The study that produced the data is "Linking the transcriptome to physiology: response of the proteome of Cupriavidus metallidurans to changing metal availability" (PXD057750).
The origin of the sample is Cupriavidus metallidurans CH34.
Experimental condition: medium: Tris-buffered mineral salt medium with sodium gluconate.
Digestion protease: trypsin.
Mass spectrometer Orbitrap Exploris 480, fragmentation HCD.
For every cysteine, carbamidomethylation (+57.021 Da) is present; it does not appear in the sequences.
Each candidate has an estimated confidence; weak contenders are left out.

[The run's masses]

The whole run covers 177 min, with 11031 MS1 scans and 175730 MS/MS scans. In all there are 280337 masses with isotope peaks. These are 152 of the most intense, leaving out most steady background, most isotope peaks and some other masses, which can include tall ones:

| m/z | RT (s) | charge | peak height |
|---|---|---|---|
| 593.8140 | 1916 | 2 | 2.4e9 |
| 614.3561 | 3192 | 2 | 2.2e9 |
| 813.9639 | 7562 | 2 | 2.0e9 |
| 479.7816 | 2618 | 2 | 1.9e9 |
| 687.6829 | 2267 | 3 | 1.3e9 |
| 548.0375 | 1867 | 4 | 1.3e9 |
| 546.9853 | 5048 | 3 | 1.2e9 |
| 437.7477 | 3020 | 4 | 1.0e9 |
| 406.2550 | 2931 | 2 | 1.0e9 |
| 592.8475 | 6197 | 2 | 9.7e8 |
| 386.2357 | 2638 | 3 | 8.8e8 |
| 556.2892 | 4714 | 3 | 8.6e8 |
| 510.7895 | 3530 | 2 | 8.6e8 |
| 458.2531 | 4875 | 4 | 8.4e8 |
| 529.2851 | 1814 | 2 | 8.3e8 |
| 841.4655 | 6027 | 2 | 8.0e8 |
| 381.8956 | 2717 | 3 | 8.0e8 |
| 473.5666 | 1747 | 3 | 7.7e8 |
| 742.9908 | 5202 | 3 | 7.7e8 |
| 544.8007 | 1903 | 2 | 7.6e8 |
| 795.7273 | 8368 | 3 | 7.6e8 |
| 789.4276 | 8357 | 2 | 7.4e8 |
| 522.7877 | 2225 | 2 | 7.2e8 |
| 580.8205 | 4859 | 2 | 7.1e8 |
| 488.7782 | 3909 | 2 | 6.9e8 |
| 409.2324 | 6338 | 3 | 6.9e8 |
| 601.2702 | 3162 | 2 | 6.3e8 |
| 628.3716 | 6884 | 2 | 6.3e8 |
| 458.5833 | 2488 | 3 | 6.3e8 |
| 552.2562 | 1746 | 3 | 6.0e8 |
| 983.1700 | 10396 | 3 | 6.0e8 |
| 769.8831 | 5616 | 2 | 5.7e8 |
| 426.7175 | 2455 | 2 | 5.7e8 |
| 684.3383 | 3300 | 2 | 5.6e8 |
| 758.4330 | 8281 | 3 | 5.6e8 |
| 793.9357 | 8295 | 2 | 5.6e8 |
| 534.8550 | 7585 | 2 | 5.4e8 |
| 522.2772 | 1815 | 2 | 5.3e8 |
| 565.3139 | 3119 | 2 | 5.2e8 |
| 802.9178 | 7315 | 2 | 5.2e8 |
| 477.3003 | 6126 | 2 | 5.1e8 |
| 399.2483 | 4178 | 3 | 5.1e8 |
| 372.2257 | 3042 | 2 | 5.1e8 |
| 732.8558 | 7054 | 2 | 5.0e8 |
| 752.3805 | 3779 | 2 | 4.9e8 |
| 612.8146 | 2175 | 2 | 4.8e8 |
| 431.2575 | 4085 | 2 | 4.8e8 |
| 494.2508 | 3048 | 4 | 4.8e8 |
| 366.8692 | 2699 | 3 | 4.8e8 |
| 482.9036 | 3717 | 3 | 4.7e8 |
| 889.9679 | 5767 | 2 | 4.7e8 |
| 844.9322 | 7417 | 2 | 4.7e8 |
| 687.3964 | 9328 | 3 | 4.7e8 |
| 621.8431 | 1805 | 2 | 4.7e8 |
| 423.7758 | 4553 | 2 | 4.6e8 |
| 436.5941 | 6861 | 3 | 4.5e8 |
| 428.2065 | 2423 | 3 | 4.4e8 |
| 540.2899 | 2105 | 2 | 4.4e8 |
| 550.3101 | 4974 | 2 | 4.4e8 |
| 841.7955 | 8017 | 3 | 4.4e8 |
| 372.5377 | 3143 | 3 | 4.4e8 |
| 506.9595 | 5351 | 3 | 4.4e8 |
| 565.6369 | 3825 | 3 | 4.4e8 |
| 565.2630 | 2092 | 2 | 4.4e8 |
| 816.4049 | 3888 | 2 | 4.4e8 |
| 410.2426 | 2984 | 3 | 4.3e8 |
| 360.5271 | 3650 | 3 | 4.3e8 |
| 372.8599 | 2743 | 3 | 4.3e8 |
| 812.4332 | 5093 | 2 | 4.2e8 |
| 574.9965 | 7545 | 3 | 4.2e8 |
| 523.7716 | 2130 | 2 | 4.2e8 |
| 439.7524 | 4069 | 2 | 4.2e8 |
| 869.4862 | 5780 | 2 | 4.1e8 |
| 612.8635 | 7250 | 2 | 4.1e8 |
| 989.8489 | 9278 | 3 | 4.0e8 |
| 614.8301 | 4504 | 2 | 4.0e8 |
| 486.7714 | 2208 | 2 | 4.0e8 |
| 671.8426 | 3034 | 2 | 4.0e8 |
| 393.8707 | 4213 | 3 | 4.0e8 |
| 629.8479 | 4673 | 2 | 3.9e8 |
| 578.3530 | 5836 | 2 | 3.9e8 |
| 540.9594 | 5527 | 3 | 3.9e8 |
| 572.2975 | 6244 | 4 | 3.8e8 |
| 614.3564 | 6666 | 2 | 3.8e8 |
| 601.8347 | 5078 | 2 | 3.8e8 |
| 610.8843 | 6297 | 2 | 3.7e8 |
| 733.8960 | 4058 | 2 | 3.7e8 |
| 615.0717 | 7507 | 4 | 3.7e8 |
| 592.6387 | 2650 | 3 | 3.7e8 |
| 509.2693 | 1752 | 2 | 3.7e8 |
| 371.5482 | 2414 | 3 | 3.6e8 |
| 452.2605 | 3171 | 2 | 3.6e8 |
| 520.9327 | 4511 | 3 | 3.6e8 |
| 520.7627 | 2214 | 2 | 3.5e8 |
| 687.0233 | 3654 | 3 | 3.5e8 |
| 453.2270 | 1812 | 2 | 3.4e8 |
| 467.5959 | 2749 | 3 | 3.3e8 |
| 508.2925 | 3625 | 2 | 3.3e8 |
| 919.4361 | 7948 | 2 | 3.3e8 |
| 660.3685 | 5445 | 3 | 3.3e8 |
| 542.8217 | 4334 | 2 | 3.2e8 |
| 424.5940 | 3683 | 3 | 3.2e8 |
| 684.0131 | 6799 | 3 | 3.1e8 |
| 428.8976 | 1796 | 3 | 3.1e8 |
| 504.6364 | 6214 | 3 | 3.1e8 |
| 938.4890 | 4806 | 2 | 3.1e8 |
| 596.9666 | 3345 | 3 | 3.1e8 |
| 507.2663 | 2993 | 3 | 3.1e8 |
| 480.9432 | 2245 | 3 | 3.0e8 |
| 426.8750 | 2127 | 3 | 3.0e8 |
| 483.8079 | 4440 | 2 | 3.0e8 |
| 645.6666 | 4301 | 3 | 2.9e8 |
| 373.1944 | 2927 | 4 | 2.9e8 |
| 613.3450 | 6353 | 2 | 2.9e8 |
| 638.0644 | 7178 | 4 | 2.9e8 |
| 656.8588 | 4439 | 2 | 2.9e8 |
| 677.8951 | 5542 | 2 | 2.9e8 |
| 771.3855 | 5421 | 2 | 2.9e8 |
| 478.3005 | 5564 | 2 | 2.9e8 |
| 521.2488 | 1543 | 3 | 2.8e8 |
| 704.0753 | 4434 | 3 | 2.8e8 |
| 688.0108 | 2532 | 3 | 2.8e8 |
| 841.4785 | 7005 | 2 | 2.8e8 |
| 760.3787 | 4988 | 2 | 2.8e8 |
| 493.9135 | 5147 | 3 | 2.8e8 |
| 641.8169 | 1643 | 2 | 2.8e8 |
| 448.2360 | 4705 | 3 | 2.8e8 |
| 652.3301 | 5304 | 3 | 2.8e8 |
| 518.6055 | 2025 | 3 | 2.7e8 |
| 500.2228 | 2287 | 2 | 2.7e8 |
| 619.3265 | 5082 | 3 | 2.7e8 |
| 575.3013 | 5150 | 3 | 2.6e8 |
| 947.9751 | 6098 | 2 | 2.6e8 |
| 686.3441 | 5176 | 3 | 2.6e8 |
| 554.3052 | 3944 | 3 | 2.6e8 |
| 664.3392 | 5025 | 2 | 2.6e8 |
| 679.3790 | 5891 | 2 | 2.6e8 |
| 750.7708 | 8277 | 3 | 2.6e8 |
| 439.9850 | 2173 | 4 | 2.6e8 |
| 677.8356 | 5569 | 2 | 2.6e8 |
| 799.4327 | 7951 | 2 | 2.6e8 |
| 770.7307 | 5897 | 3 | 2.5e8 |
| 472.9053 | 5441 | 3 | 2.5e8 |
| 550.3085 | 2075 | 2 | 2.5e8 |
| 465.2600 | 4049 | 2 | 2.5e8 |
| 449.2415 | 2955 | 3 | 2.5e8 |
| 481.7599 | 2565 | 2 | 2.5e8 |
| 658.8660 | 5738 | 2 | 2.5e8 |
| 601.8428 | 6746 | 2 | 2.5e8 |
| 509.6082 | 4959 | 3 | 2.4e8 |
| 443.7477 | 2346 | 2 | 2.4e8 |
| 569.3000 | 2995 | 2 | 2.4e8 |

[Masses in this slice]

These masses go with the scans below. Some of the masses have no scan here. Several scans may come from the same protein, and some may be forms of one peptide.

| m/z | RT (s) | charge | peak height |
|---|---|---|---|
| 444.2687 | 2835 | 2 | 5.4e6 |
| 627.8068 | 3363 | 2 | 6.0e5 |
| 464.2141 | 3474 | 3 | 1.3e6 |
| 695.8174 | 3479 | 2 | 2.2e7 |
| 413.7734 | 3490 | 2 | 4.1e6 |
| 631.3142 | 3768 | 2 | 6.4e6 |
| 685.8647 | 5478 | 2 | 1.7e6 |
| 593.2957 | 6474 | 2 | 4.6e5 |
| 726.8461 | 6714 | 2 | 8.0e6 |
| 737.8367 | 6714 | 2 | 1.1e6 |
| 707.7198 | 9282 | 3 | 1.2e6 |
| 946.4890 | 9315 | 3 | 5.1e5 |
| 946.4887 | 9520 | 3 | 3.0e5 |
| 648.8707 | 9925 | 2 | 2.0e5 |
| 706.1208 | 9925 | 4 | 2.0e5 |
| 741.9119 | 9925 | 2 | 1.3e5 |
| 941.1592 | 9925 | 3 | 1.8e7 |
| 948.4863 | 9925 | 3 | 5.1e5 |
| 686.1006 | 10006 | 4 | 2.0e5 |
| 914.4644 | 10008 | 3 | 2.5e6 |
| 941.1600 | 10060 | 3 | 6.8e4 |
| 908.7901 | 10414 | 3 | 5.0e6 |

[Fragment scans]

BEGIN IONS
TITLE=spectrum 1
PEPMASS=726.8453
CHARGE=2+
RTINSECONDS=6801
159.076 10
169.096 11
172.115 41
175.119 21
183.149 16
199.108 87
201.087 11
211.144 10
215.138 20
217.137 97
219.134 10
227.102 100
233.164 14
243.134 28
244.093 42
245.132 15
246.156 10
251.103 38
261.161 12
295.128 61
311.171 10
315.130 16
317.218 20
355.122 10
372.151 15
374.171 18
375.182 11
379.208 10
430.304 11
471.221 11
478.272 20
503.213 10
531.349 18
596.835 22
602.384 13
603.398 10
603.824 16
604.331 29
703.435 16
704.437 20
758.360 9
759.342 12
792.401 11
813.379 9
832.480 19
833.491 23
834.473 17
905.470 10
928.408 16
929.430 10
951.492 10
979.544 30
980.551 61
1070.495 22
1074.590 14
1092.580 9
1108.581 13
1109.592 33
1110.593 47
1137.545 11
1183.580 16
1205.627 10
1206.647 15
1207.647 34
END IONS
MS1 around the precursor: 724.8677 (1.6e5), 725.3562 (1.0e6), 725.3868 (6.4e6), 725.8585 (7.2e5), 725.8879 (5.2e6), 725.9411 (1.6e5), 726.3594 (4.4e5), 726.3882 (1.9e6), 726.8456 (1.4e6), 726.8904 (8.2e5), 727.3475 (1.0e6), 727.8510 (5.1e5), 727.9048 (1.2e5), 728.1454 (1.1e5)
Fragment annotation: y2+ = 295.128, b2+ = 244.093, b3+ = 315.130, b4+ = 372.151, b5+ = 471.221, b8+ = 758.360, b4-NH3+ = 355.122
Best match: DQAGVSLSSAELFE - 90%
Protein: dTDP-4-dehydrorhamnose 3,5-epimerase (rfbC, Q1LJS1)
Another precursor seems to contribute: MLPEFETATLGLK, charge 2, m/z 725.39; its peaks: b2+ = 245.132, y3+ = 317.218, y4+ = 430.304, y5+ = 531.349, y6+ = 602.384, y7+ = 703.435, y8+ = 832.480, y9+ = 979.544, y10+ = 1108.581

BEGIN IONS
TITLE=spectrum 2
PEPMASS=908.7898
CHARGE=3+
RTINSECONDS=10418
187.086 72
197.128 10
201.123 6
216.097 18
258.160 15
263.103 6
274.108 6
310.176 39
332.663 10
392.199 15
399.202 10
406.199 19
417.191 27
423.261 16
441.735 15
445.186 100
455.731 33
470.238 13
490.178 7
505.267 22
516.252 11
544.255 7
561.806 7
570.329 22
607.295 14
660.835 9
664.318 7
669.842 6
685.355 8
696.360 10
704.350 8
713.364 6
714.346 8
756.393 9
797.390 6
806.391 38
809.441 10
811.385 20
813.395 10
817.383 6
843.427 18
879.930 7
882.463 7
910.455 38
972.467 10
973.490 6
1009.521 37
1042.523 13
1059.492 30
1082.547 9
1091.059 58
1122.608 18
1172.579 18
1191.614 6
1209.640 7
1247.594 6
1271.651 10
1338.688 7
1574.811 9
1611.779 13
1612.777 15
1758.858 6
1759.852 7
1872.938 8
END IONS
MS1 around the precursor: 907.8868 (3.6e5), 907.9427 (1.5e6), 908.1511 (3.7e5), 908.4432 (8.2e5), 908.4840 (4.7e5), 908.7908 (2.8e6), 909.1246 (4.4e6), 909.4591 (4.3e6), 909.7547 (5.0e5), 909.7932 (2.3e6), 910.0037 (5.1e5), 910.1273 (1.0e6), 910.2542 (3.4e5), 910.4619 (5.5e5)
Fragment annotation: y2+ = 310.176, y3+ = 423.261, y4+ = 570.329, y5+ = 685.355, y6+ = 756.393, y7+ = 843.427, y8+ = 972.467, y9+ = 1059.492, y10+ = 1172.579, y11+ = 1271.651, y14+ = 1574.811, y19++ = 1042.523, y20++ = 1091.059, b3+ = 445.186, b4+ = 544.255, y20-NH3++ = 1082.547, a3+ = 417.191, int. PPGF = 399.202, int. PPGFA = 470.238, int. PPGFAH = 607.295
Best match: [Gln->pyro-Glu]-QFWVPPGFAHGFVVLSESADFLYK - 99%
Protein: dTDP-4-dehydrorhamnose 3,5-epimerase (rfbC, Q1LJS1)

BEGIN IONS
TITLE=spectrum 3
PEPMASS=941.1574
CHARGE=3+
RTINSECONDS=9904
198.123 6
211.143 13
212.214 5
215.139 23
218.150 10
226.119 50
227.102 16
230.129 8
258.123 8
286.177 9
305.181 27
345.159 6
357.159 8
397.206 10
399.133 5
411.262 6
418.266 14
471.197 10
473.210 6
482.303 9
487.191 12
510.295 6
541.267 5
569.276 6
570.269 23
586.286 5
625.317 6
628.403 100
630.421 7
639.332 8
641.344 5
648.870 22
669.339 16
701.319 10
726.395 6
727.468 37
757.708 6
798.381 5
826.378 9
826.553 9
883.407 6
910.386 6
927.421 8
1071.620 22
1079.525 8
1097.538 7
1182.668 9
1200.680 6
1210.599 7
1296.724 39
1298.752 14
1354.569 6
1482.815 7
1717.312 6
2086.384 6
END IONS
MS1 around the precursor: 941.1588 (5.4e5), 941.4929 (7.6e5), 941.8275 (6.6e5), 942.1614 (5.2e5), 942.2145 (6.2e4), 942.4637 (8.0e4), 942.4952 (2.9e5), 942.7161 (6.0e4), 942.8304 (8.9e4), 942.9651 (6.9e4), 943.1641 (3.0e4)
Fragment annotation: y2+ = 218.150, y3+ = 305.181, y4+ = 418.266, y6+ = 628.403, y7+ = 727.468, y8+ = 826.553, y10+ = 1071.620, y12+ = 1296.724, y12++ = 648.870, y13+ = 1482.815, b2+ = 215.139, b3+ = 286.177, b6+ = 701.319, b7+ = 798.381, b8+ = 927.421, b10+ = 1097.538, b11+ = 1210.599, y11-NH3+ = 1182.668, b5-NH3+ = 569.276, b8-NH3+ = 910.386, b10-H2O+ = 1079.525, int. PQ-CO = 198.123, int. PL = 211.143, int. PQ = 226.119, int. PE = 227.102, int. AW-CO = 230.129, int. AW = 258.123, int. MNV = 345.159, int. PQM = 357.159, int. PEIG = 397.206, int. PLLS = 411.262, int. AWND = 487.191, int. PEIGI = 510.295, int. PQMNV = 570.269, int. PEIGIE = 639.332, int. PQMNVV = 669.339
Best match: TIAWNDPEIGIEWPQMNVVPLLSAK - 99%
Protein: dTDP-4-dehydrorhamnose 3,5-epimerase (rfbC, Q1LJS1)

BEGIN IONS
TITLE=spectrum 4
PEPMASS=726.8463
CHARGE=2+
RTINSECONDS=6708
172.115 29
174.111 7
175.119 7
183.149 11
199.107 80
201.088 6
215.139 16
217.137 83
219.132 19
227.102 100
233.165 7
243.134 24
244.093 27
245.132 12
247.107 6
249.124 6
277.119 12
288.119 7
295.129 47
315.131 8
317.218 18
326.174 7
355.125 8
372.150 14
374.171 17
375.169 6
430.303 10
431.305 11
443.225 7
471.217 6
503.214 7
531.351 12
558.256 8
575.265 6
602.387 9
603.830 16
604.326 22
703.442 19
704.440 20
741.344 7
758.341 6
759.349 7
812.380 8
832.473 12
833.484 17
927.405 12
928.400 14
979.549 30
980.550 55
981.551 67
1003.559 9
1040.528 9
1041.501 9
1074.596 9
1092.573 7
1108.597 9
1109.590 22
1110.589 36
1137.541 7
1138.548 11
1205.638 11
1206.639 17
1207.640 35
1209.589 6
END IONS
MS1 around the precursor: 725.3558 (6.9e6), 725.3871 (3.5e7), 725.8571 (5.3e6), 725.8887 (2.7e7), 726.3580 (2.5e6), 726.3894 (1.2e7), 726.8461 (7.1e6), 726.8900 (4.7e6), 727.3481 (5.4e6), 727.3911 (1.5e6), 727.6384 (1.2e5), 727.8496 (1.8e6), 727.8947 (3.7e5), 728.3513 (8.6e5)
Same precursor as scan 1, but 2 min earlier. Shared peaks include scan 1's b2+, b3+, b4+, b5+ and y2+.
Fragment annotation: y2+ = 295.129, y11+ = 1138.548, y12+ = 1209.589, b2+ = 244.093, b3+ = 315.131, b4+ = 372.150, b5+ = 471.217, b6+ = 558.256, y2-H2O+ = 277.119, b4-NH3+ = 355.125, b8-NH3+ = 741.344, a5+ = 443.225
Best match: DQAGVSLSSAELFE - 90%
Protein: dTDP-4-dehydrorhamnose 3,5-epimerase (rfbC, Q1LJS1)
Another precursor seems to contribute: MLPEFETATLGLK, charge 2, m/z 725.39; its peaks: b2+ = 245.132, y3+ = 317.218, y4+ = 430.303, y5+ = 531.351, y6+ = 602.387, y8+ = 832.473, y9+ = 979.549, y11+ = 1205.638

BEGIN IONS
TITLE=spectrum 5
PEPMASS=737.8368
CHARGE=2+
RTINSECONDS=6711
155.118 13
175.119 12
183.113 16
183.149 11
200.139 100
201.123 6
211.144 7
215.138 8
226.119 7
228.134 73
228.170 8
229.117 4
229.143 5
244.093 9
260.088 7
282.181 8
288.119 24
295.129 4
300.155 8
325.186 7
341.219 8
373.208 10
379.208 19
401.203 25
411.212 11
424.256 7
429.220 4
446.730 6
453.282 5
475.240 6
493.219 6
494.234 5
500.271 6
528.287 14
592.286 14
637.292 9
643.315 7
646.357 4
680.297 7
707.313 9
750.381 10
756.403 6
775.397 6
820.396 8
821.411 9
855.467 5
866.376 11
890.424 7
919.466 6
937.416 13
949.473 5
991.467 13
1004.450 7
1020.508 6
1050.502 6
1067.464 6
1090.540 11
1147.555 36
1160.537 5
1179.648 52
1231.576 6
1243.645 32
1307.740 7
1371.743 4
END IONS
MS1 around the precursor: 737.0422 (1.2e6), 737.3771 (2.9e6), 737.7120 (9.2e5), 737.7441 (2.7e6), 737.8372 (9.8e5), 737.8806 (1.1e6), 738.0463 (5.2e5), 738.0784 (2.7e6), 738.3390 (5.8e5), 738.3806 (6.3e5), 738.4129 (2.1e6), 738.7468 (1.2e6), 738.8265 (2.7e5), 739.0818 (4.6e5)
Fragment annotation: y2+ = 295.129, y9+ = 1004.450, y11+ = 1160.537, y12+ = 1231.576, b2+ = 244.093, b11+ = 1067.464
Best match: DQAGVSLSSAELFE with a sodium ion in place of a proton (+21.982 Da); the site is not settled - 40%
Protein: dTDP-4-dehydrorhamnose 3,5-epimerase (rfbC, Q1LJS1), if the peptide is right

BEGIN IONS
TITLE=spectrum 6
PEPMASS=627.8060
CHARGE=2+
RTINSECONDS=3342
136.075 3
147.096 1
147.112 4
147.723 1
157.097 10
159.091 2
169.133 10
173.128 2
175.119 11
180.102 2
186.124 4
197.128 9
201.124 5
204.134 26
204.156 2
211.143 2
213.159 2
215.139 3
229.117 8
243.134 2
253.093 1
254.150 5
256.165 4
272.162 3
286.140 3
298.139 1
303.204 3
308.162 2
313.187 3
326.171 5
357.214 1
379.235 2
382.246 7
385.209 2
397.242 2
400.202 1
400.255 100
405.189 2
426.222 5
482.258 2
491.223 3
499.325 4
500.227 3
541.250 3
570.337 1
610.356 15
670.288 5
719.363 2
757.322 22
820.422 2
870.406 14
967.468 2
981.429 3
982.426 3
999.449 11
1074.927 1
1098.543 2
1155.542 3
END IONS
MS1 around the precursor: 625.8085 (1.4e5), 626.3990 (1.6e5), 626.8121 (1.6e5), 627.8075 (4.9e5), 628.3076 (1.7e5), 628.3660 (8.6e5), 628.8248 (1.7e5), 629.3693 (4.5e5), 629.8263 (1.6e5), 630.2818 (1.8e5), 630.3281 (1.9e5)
Fragment annotation: y1+ = 175.119, y3+ = 426.222, y4+ = 541.250, y5+ = 670.288, y6+ = 757.322, y7+ = 870.406, y8+ = 999.449, y8++ = 500.227, y10+ = 1155.542, b2+ = 157.097, b3+ = 256.165, b4+ = 385.209, y8-H2O+ = 981.429, y8-NH3+ = 982.426, y8-H2O++ = 491.223, a4+ = 357.214, int. GVE = 286.140
Best match: VGVELSEDNHR - 99%
Protein: dTDP-4-dehydrorhamnose 3,5-epimerase (rfbC, Q1LJS1)

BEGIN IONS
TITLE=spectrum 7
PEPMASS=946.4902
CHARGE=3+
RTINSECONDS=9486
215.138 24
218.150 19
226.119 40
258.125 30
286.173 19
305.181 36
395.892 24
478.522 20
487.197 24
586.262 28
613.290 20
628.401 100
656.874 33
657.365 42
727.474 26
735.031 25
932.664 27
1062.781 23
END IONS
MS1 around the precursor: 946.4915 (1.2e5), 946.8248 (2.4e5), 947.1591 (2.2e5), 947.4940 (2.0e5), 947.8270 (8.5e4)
Relative to scan 3, this peptide measures about 16.00 Da heavier. Recurring here: that scan's b2+, b3+, y2+, y3+, y6+ and y7+.
Fragment annotation: y2+ = 218.150, y3+ = 305.181, y6+ = 628.401, y7+ = 727.474, b2+ = 215.138, b3+ = 286.173, int. PQ = 226.119, int. AW = 258.125, int. PQM[Oxidation]N = 487.197, int. PQM[Oxidation]NV = 586.262
Best match: TIAWNDPEIGIEWPQM[Oxidation]NVVPLLSAK - 90%
Protein: dTDP-4-dehydrorhamnose 3,5-epimerase (rfbC, Q1LJS1)

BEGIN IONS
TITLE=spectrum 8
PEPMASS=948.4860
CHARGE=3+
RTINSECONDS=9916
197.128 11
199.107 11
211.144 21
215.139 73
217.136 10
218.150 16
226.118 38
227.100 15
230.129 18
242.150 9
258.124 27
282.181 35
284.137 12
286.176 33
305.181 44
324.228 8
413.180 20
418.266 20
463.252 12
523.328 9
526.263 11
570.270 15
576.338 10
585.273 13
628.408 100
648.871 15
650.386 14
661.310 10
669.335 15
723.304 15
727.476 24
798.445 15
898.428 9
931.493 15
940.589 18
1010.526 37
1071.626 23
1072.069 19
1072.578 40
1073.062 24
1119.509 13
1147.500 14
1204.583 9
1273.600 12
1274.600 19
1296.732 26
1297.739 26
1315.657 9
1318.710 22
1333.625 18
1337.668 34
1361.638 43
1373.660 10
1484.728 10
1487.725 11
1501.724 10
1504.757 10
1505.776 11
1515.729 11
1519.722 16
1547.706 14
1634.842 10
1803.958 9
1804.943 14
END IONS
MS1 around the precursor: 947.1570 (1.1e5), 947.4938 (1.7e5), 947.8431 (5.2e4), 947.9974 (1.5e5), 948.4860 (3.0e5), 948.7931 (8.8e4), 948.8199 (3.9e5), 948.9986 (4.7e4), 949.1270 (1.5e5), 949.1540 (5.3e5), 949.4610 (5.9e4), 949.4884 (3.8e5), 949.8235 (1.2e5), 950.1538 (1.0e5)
Against scan 3, this peptide measures about 21.99 Da heavier. The peaks in common include that scan's y2+, y3+, y4+, y6+, y7+, y10+, y12+ and y12++.
Fragment annotation: y2+ = 218.150, y3+ = 305.181, y4+ = 418.266, y6+ = 628.408, y7+ = 727.476, y9+ = 940.589, y10+ = 1071.626, y12+ = 1296.732, y12++ = 648.871, y16+ = 1803.958, y19++ = 1072.069, b2+ = 215.139, b3+ = 286.176, b12+ = 1361.638, b13+ = 1547.706, b2-H2O+ = 197.128, a13+ = 1519.722, int. PLL = 324.228, int. PQMNV = 570.270, y19++ isotope = 1072.578, y12+ isotope = 1297.739
Best match: TIAWNDPEIGIEWPQMNVVPLLSAK plus a sodium ion in place of a proton (+21.982 Da), site not determined - 90%
Protein: dTDP-4-dehydrorhamnose 3,5-epimerase (rfbC, Q1LJS1)

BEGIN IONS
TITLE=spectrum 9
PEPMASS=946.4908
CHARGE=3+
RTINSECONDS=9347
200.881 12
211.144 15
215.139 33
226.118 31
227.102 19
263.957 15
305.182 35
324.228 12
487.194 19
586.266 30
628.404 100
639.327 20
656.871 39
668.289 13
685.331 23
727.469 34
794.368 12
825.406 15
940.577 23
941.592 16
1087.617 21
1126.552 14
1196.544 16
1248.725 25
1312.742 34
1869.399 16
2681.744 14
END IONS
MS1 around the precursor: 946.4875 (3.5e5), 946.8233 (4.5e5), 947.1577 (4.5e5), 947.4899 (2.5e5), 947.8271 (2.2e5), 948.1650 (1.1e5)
The same precursor as scan 7, but 2 min earlier. The peaks in common include that scan's b2+, y3+, y6+ and y7+.
Fragment annotation: y3+ = 305.182, y6+ = 628.404, y7+ = 727.469, y9+ = 940.577, y10+ = 1087.617, y12+ = 1312.742, y12++ = 656.871, b2+ = 215.139, y12-CH4SO+ = 1248.725, int. PL = 211.144, int. PQ = 226.118, int. PE = 227.102, int. PLL = 324.228, int. AWND = 487.194, int. PQM[Oxidation]NV = 586.266, int. PQM[Oxidation]NVV = 685.331
Best match: TIAWNDPEIGIEWPQM[Oxidation]NVVPLLSAK - 90%
Protein: dTDP-4-dehydrorhamnose 3,5-epimerase (rfbC, Q1LJS1)

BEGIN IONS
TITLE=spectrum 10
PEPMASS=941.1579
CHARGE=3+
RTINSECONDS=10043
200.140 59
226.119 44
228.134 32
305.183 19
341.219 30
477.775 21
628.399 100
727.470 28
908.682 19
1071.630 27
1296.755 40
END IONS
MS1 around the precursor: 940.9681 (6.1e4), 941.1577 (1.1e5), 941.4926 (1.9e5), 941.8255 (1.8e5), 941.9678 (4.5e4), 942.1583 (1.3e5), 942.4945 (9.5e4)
The same precursor as scan 3, but 2 min later. The peaks in common include that scan's y3+, y6+, y7+ and y10+.
Fragment annotation: y3+ = 305.183, y6+ = 628.399, y7+ = 727.470, y10+ = 1071.630, y12+ = 1296.755, y2-H2O+ = 200.140, int. PQ = 226.119
Best match: TIAWNDPEIGIEWPQMNVVPLLSAK - 60%
Protein: dTDP-4-dehydrorhamnose 3,5-epimerase (rfbC, Q1LJS1), if the peptide is right

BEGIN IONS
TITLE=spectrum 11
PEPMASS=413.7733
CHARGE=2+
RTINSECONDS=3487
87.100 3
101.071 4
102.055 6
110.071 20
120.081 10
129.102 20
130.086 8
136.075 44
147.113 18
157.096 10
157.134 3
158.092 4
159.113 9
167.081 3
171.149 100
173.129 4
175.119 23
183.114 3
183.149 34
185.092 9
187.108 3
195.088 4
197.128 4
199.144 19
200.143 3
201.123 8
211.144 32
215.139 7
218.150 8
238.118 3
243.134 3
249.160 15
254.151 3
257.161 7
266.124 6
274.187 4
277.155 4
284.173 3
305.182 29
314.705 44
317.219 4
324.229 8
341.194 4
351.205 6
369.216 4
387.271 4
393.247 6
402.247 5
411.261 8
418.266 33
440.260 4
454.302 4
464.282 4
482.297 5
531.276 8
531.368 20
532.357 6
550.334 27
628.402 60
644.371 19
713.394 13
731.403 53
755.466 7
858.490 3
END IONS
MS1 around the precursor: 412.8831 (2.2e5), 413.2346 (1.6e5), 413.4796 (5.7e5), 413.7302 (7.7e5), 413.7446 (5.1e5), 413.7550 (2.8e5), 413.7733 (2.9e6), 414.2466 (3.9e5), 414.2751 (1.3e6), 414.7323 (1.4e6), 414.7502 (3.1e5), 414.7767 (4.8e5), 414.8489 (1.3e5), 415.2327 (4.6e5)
Against scan 3, the neutral mass is about 1994.92 Da lighter. Shared peaks include scan 3's y2+, y3+, y4+ and y6+.
Fragment annotation: y1+ = 147.113, y2+ = 218.150, y3+ = 305.182, y4+ = 418.266, y6+ = 628.402, y6++ = 314.705, b2+ = 199.144, y1-H2O+ = 129.102, y1-NH3+ = 130.086, y2-NH3+ = 201.123, a2+ = 171.149, int. PLL = 324.229, int. PLLS = 411.261, int. PLLSA = 482.297
Best match: VVPLLSAK - 99%
Protein: dTDP-4-dehydrorhamnose 3,5-epimerase (rfbC, Q1LJS1)

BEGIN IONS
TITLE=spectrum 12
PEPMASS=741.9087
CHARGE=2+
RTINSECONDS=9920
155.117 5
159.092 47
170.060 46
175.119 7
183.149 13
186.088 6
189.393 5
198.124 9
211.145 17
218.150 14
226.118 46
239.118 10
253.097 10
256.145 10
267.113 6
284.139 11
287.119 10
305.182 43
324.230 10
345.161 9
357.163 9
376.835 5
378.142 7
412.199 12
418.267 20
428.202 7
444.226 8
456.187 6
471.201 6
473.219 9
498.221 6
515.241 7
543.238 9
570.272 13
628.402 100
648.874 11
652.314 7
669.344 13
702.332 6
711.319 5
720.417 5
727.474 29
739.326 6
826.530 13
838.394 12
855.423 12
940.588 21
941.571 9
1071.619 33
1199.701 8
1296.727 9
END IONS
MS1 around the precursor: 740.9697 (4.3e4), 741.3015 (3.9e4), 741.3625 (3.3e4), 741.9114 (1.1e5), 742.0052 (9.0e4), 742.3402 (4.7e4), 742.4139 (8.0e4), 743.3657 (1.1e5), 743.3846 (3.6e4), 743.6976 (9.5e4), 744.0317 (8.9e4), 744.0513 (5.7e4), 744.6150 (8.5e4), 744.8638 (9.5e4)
Compared with scan 11, this peptide measures about 656.27 Da heavier. Shared peaks include scan 11's y2+, y3+, y4+ and y6+. Shifted by that mass: scan 11's b2+ to 855.423 (b7+ here).
Fragment annotation: y2+ = 218.150, y3+ = 305.182, y4+ = 418.267, y6+ = 628.402, y7+ = 727.474, y8+ = 826.530, y9+ = 940.588, y10+ = 1071.619, y11+ = 1199.701, y12+ = 1296.727, y12++ = 648.874, b2+ = 284.139, b3+ = 412.199, b4+ = 543.238, b7+ = 855.423, b6-NH3+ = 739.326, b7-NH3+ = 838.394, a2+ = 256.145, a4+ = 515.241, int. PL-CO = 183.149, int. PQ-CO = 198.124, int. PL = 211.145, int. PQ = 226.118, int. PLL = 324.230, int. MNV = 345.161, int. MNVV = 444.226, int. PQMN = 471.201, int. QMNV = 473.219, int. PQMNV = 570.272, int. PQMNVV = 669.344, W immonium = 159.092
Best match: WPQMNVVPLLSAK - 99%
Protein: dTDP-4-dehydrorhamnose 3,5-epimerase (rfbC, Q1LJS1)

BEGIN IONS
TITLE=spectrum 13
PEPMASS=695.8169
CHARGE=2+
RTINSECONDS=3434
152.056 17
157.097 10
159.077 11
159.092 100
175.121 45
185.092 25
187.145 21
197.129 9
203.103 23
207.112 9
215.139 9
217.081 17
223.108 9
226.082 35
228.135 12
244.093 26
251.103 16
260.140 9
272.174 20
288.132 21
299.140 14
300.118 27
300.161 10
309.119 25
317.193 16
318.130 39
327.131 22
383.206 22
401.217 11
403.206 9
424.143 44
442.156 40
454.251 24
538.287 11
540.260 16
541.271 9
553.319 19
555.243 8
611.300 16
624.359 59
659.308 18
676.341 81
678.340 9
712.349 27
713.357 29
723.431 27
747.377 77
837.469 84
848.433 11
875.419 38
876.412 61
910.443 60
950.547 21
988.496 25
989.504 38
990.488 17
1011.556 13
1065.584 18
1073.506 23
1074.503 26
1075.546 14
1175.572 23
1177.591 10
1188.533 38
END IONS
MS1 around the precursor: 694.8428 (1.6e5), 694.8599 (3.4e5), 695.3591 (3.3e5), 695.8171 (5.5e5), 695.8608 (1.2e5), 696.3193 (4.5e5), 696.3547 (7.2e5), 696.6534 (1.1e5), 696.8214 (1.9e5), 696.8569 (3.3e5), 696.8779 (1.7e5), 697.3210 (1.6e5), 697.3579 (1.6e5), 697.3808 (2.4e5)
Fragment annotation: y1+ = 175.121, y5+ = 676.341, y6+ = 747.377, y7+ = 910.443, y8+ = 1073.506, y9+ = 1188.533, b2+ = 203.103, b3+ = 318.130, b2-H2O+ = 185.092, b3-H2O+ = 300.118, y8+ isotope = 1074.503
Best match: TTDYYAPQFER - 99%
Protein: dTDP-4-dehydrorhamnose 3,5-epimerase (rfbC, Q1LJS1)
Another precursor seems to contribute: ITWLYTAHNNR, charge 2, m/z 694.86; its peaks: b2+ = 215.139, b3+ = 401.217, y3+ = 403.206, y4+ = 540.260, y5+ = 611.300, y6+ = 712.349, y8+ = 988.496

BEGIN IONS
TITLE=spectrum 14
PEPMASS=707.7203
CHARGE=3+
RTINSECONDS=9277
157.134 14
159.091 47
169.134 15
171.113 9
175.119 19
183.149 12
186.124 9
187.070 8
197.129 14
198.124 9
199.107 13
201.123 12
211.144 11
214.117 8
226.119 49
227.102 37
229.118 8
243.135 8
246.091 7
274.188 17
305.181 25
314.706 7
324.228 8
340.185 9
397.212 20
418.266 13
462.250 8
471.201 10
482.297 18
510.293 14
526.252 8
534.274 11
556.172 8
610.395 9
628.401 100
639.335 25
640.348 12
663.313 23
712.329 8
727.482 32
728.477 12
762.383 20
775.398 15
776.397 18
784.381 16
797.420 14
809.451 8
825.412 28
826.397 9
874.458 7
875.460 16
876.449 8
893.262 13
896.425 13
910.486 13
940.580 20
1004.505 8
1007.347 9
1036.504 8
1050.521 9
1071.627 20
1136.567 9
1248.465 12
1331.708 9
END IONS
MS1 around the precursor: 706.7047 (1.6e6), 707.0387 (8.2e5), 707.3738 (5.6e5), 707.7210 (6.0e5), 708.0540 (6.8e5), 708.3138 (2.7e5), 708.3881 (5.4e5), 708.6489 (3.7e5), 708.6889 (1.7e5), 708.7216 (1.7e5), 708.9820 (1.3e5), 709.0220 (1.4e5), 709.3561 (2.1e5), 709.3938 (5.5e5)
Relative to scan 12, the neutral mass is about 638.34 Da heavier. Shared peaks include scan 12's y3+, y4+, y6+, y9+ and y10+. Moved by the same mass: that scan's b3+ to 1050.521 (b9+ here).
Fragment annotation: y3+ = 305.181, y4+ = 418.266, y6+ = 628.401, y6++ = 314.706, y9+ = 940.580, y10+ = 1071.627, b2+ = 227.102, b3+ = 340.185, b4+ = 397.212, b5+ = 510.293, b6+ = 639.335, b7+ = 825.412, b9+ = 1050.521, y2-NH3+ = 201.123, y6-H2O+ = 610.395, y12-NH3++ = 640.348, y14-H2O++ = 797.420, a2+ = 199.107, a5+ = 482.297, int. VP-CO = 169.134, int. IG = 171.113, int. PL-CO = 183.149, int. NV-CO = 186.124, int. VP = 197.129, int. PQ-CO = 198.124, int. PL = 211.144, int. NV = 214.117, int. PQ = 226.119, int. EI = 243.135, int. MN = 246.091, int. PLL = 324.228, int. PQMN = 471.201, W immonium = 159.091
Best match: PEIGIEWPQMNVVPLLSAK - 99%
Protein: dTDP-4-dehydrorhamnose 3,5-epimerase (rfbC, Q1LJS1)

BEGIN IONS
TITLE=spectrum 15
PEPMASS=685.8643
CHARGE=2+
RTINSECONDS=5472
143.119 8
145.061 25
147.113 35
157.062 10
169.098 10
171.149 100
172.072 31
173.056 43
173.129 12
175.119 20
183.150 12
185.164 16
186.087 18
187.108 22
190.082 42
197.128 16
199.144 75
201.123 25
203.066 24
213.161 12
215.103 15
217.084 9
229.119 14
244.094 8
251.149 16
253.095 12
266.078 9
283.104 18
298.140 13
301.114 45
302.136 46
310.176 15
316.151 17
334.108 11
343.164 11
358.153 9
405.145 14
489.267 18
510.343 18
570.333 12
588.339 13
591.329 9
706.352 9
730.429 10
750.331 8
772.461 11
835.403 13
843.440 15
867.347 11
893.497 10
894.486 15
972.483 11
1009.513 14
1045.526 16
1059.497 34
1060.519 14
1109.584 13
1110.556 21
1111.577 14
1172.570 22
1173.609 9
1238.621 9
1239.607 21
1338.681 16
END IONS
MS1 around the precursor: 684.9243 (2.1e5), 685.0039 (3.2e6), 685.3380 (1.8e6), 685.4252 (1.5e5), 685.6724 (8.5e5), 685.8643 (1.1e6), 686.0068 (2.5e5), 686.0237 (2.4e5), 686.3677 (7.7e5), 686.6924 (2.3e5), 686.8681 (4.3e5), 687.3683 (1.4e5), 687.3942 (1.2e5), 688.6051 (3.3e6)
Against scan 2, the neutral mass is about 1353.63 Da lighter. The peaks in common include that scan's y2+, y4+, y7+, y8+, y9+ and y10+.
Fragment annotation: y1+ = 147.113, y2+ = 310.176, y4+ = 570.333, y7+ = 843.440, y8+ = 972.483, y9+ = 1059.497, y10+ = 1172.570, b2+ = 199.144, a2+ = 171.149
Best match: VVLSESADFLYK - 99%
Protein: dTDP-4-dehydrorhamnose 3,5-epimerase (rfbC, Q1LJS1)

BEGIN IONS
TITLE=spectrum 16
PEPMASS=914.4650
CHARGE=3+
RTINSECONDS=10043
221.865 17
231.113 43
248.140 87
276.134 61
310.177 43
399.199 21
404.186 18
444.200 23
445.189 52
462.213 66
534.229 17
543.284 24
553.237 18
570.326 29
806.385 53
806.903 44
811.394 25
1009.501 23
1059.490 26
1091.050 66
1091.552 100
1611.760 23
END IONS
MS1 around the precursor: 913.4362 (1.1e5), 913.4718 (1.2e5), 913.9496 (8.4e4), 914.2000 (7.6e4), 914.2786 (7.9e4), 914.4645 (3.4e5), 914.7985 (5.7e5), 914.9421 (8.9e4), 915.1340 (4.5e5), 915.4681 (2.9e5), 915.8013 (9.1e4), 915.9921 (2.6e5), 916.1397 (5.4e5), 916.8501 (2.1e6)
Relative to scan 2, the neutral mass is about 17.03 Da heavier. Shared peaks include scan 2's y2+, y4+, y9+ and y20++. Shifted by that mass: scan 2's b3+ to 462.213.
Fragment annotation: y2+ = 310.177, y4+ = 570.326, y9+ = 1059.490, y20++ = 1091.050, b2+ = 276.134, b3+ = 462.213, b3-H2O+ = 444.200, b3-NH3+ = 445.189, a2+ = 248.140, int. PPGF = 399.199, y20++ isotope = 1091.552
Best match: QFWVPPGFAHGFVVLSESADFLYK - 90%
Protein: dTDP-4-dehydrorhamnose 3,5-epimerase (rfbC, Q1LJS1)

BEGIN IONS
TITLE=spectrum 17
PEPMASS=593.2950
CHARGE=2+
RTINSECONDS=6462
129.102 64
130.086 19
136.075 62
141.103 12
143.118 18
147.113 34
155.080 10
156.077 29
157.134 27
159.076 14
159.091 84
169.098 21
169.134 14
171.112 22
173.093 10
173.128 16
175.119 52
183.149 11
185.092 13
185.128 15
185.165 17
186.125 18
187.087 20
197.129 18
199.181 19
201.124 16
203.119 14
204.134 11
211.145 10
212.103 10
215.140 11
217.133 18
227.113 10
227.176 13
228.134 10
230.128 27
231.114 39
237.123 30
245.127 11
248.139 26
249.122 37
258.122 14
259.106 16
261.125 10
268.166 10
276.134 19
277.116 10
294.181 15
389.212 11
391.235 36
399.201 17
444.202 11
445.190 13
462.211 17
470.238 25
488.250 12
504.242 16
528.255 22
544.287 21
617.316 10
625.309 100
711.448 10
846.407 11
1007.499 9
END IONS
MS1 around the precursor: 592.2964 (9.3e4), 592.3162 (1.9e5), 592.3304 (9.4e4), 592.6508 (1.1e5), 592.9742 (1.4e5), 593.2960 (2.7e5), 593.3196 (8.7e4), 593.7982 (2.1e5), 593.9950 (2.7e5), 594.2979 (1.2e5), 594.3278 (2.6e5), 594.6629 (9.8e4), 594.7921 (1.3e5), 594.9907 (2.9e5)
Fragment annotation: y1+ = 156.077, y2+ = 227.113, y5+ = 528.255, y6+ = 625.309, b2+ = 276.134, b3+ = 462.211, b2-H2O+ = 258.122, b2-NH3+ = 259.106, b3-H2O+ = 444.202, b3-NH3+ = 445.190, a2+ = 248.139, int. VPP = 294.181, int. PPGF = 399.201, int. PPGFA = 470.238, W immonium = 159.091
Best match: QFWVPPGFAH - 99%
Protein: dTDP-4-dehydrorhamnose 3,5-epimerase (rfbC, Q1LJS1)

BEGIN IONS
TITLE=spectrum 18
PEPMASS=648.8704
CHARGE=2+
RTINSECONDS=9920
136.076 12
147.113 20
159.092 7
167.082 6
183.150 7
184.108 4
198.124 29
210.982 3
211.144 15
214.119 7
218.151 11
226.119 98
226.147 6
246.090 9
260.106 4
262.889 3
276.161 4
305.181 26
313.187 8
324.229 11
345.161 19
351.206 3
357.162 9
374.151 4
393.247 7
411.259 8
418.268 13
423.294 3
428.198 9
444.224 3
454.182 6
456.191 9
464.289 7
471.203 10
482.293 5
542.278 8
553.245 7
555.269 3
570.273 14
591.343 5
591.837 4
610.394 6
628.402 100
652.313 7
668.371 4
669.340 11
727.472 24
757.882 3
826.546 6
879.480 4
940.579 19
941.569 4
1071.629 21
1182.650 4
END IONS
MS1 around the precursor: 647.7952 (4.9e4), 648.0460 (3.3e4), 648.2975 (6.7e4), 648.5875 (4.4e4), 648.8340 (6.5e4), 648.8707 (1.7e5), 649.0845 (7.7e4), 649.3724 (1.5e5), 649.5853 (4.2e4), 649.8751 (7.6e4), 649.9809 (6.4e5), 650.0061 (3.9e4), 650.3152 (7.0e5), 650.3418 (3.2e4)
Compared with scan 12, this peptide measures about 186.08 Da lighter. The two peak together, so the shorter may have broken off the longer in the ion source. Shared peaks include scan 12's y2+, y3+, y4+, y6+, y7+, y8+, y9+ and y10+. Moved by the same mass: that scan's b3+ to 226.119 (b2+ here), b4+ to 357.162 (b3+ here), b7+ to 669.340 (b6+ here).
Fragment annotation: y1+ = 147.113, y2+ = 218.151, y3+ = 305.181, y4+ = 418.268, y6+ = 628.402, y7+ = 727.472, y8+ = 826.546, y9+ = 940.579, y10+ = 1071.629, b2+ = 226.119, b3+ = 357.162, b4+ = 471.203, b5+ = 570.273, b6+ = 669.340, b8+ = 879.480, y6-H2O+ = 610.394, y11-NH3+ = 1182.650, y11-H2O++ = 591.343, y11-NH3++ = 591.837, b4-NH3+ = 454.182, b5-NH3+ = 553.245, b6-NH3+ = 652.313, a2+ = 198.124, a5+ = 542.278, int. PL-CO = 183.150, int. PL = 211.144, int. NV = 214.119, int. MN = 246.090, int. QM = 260.106, int. NVV = 313.187, int. PLL = 324.229, int. MNV = 345.161, int. QMN = 374.151, int. PLLS = 411.259
Best match: PQMNVVPLLSAK - 99%
Protein: dTDP-4-dehydrorhamnose 3,5-epimerase (rfbC, Q1LJS1)

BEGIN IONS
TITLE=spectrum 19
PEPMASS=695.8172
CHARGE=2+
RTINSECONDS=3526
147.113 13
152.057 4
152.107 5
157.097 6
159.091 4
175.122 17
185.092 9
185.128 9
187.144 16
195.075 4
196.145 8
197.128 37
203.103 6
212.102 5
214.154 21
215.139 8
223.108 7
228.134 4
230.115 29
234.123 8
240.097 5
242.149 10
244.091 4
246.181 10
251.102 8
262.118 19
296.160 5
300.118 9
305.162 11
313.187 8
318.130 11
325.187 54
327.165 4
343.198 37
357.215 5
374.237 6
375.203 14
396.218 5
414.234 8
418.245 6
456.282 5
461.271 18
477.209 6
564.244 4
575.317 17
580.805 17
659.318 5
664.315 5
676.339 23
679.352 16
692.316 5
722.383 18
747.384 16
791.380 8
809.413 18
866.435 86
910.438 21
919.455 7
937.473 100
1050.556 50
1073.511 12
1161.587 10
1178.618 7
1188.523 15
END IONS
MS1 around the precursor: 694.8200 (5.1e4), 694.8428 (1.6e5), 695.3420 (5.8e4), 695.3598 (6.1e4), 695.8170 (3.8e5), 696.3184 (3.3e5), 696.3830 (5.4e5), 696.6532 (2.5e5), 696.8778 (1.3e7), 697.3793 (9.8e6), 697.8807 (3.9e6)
The same precursor as scan 13, but 2 min later. The peaks in common include that scan's b2+, b3+, y1+, y5+, y6+, y7+, y8+ and y9+.
Fragment annotation: y1+ = 175.122, y5+ = 676.339, y6+ = 747.384, y7+ = 910.438, y8+ = 1073.511, y9+ = 1188.523, b2+ = 203.103, b3+ = 318.130, y5-NH3+ = 659.318, b2-H2O+ = 185.092, b3-H2O+ = 300.118
Best match: TTDYYAPQFER - 99%
Protein: dTDP-4-dehydrorhamnose 3,5-epimerase (rfbC, Q1LJS1)

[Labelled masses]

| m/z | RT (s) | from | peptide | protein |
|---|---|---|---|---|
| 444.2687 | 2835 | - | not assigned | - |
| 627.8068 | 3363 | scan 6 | VGVELSEDNHR | rfbC |
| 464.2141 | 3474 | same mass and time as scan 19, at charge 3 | TTDYYAPQFER | rfbC |
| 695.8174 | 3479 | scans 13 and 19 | TTDYYAPQFER | rfbC |
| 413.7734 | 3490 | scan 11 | VVPLLSAK | rfbC |
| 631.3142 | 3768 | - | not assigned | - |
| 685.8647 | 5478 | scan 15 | VVLSESADFLYK | rfbC |
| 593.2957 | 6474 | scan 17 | QFWVPPGFAH | rfbC |
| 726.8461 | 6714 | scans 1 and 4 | DQAGVSLSSAELFE | rfbC |
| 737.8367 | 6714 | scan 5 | DQAGVSLSSAELFE and a sodium ion in place of a proton (+21.982 Da), position not fixed by the fragments (only a guess) | rfbC, if the peptide is right |
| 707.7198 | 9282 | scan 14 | PEIGIEWPQMNVVPLLSAK | rfbC |
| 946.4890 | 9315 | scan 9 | TIAWNDPEIGIEWPQM[Oxidation]NVVPLLSAK | rfbC |
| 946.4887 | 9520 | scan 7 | TIAWNDPEIGIEWPQM[Oxidation]NVVPLLSAK | rfbC |
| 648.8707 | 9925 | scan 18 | PQMNVVPLLSAK | rfbC |
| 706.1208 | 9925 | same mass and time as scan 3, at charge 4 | TIAWNDPEIGIEWPQMNVVPLLSAK | rfbC |
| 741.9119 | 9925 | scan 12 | WPQMNVVPLLSAK | rfbC |
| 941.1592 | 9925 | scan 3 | TIAWNDPEIGIEWPQMNVVPLLSAK | rfbC |
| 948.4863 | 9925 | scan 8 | TIAWNDPEIGIEWPQMNVVPLLSAK plus a sodium ion in place of a proton (+21.982 Da), site not determined | rfbC |
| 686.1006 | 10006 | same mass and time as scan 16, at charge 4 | QFWVPPGFAHGFVVLSESADFLYK | rfbC |
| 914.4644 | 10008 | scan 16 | QFWVPPGFAHGFVVLSESADFLYK | rfbC |
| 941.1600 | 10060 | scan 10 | TIAWNDPEIGIEWPQMNVVPLLSAK (uncertain) | rfbC, if the peptide is right |
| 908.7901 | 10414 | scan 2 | [Gln->pyro-Glu]-QFWVPPGFAHGFVVLSESADFLYK | rfbC |

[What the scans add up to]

- Scans 1, 2, 3, 4, 6, 7, 8, 9, 11, 12, 13, 14, 15, 16, 17, 18 and 19: 11 peptides of dTDP-4-dehydrorhamnose 3,5-epimerase (rfbC, Q1LJS1). These scans cover residues 100-184 of its 184 residues. Scans 5 and 10 may belong here too.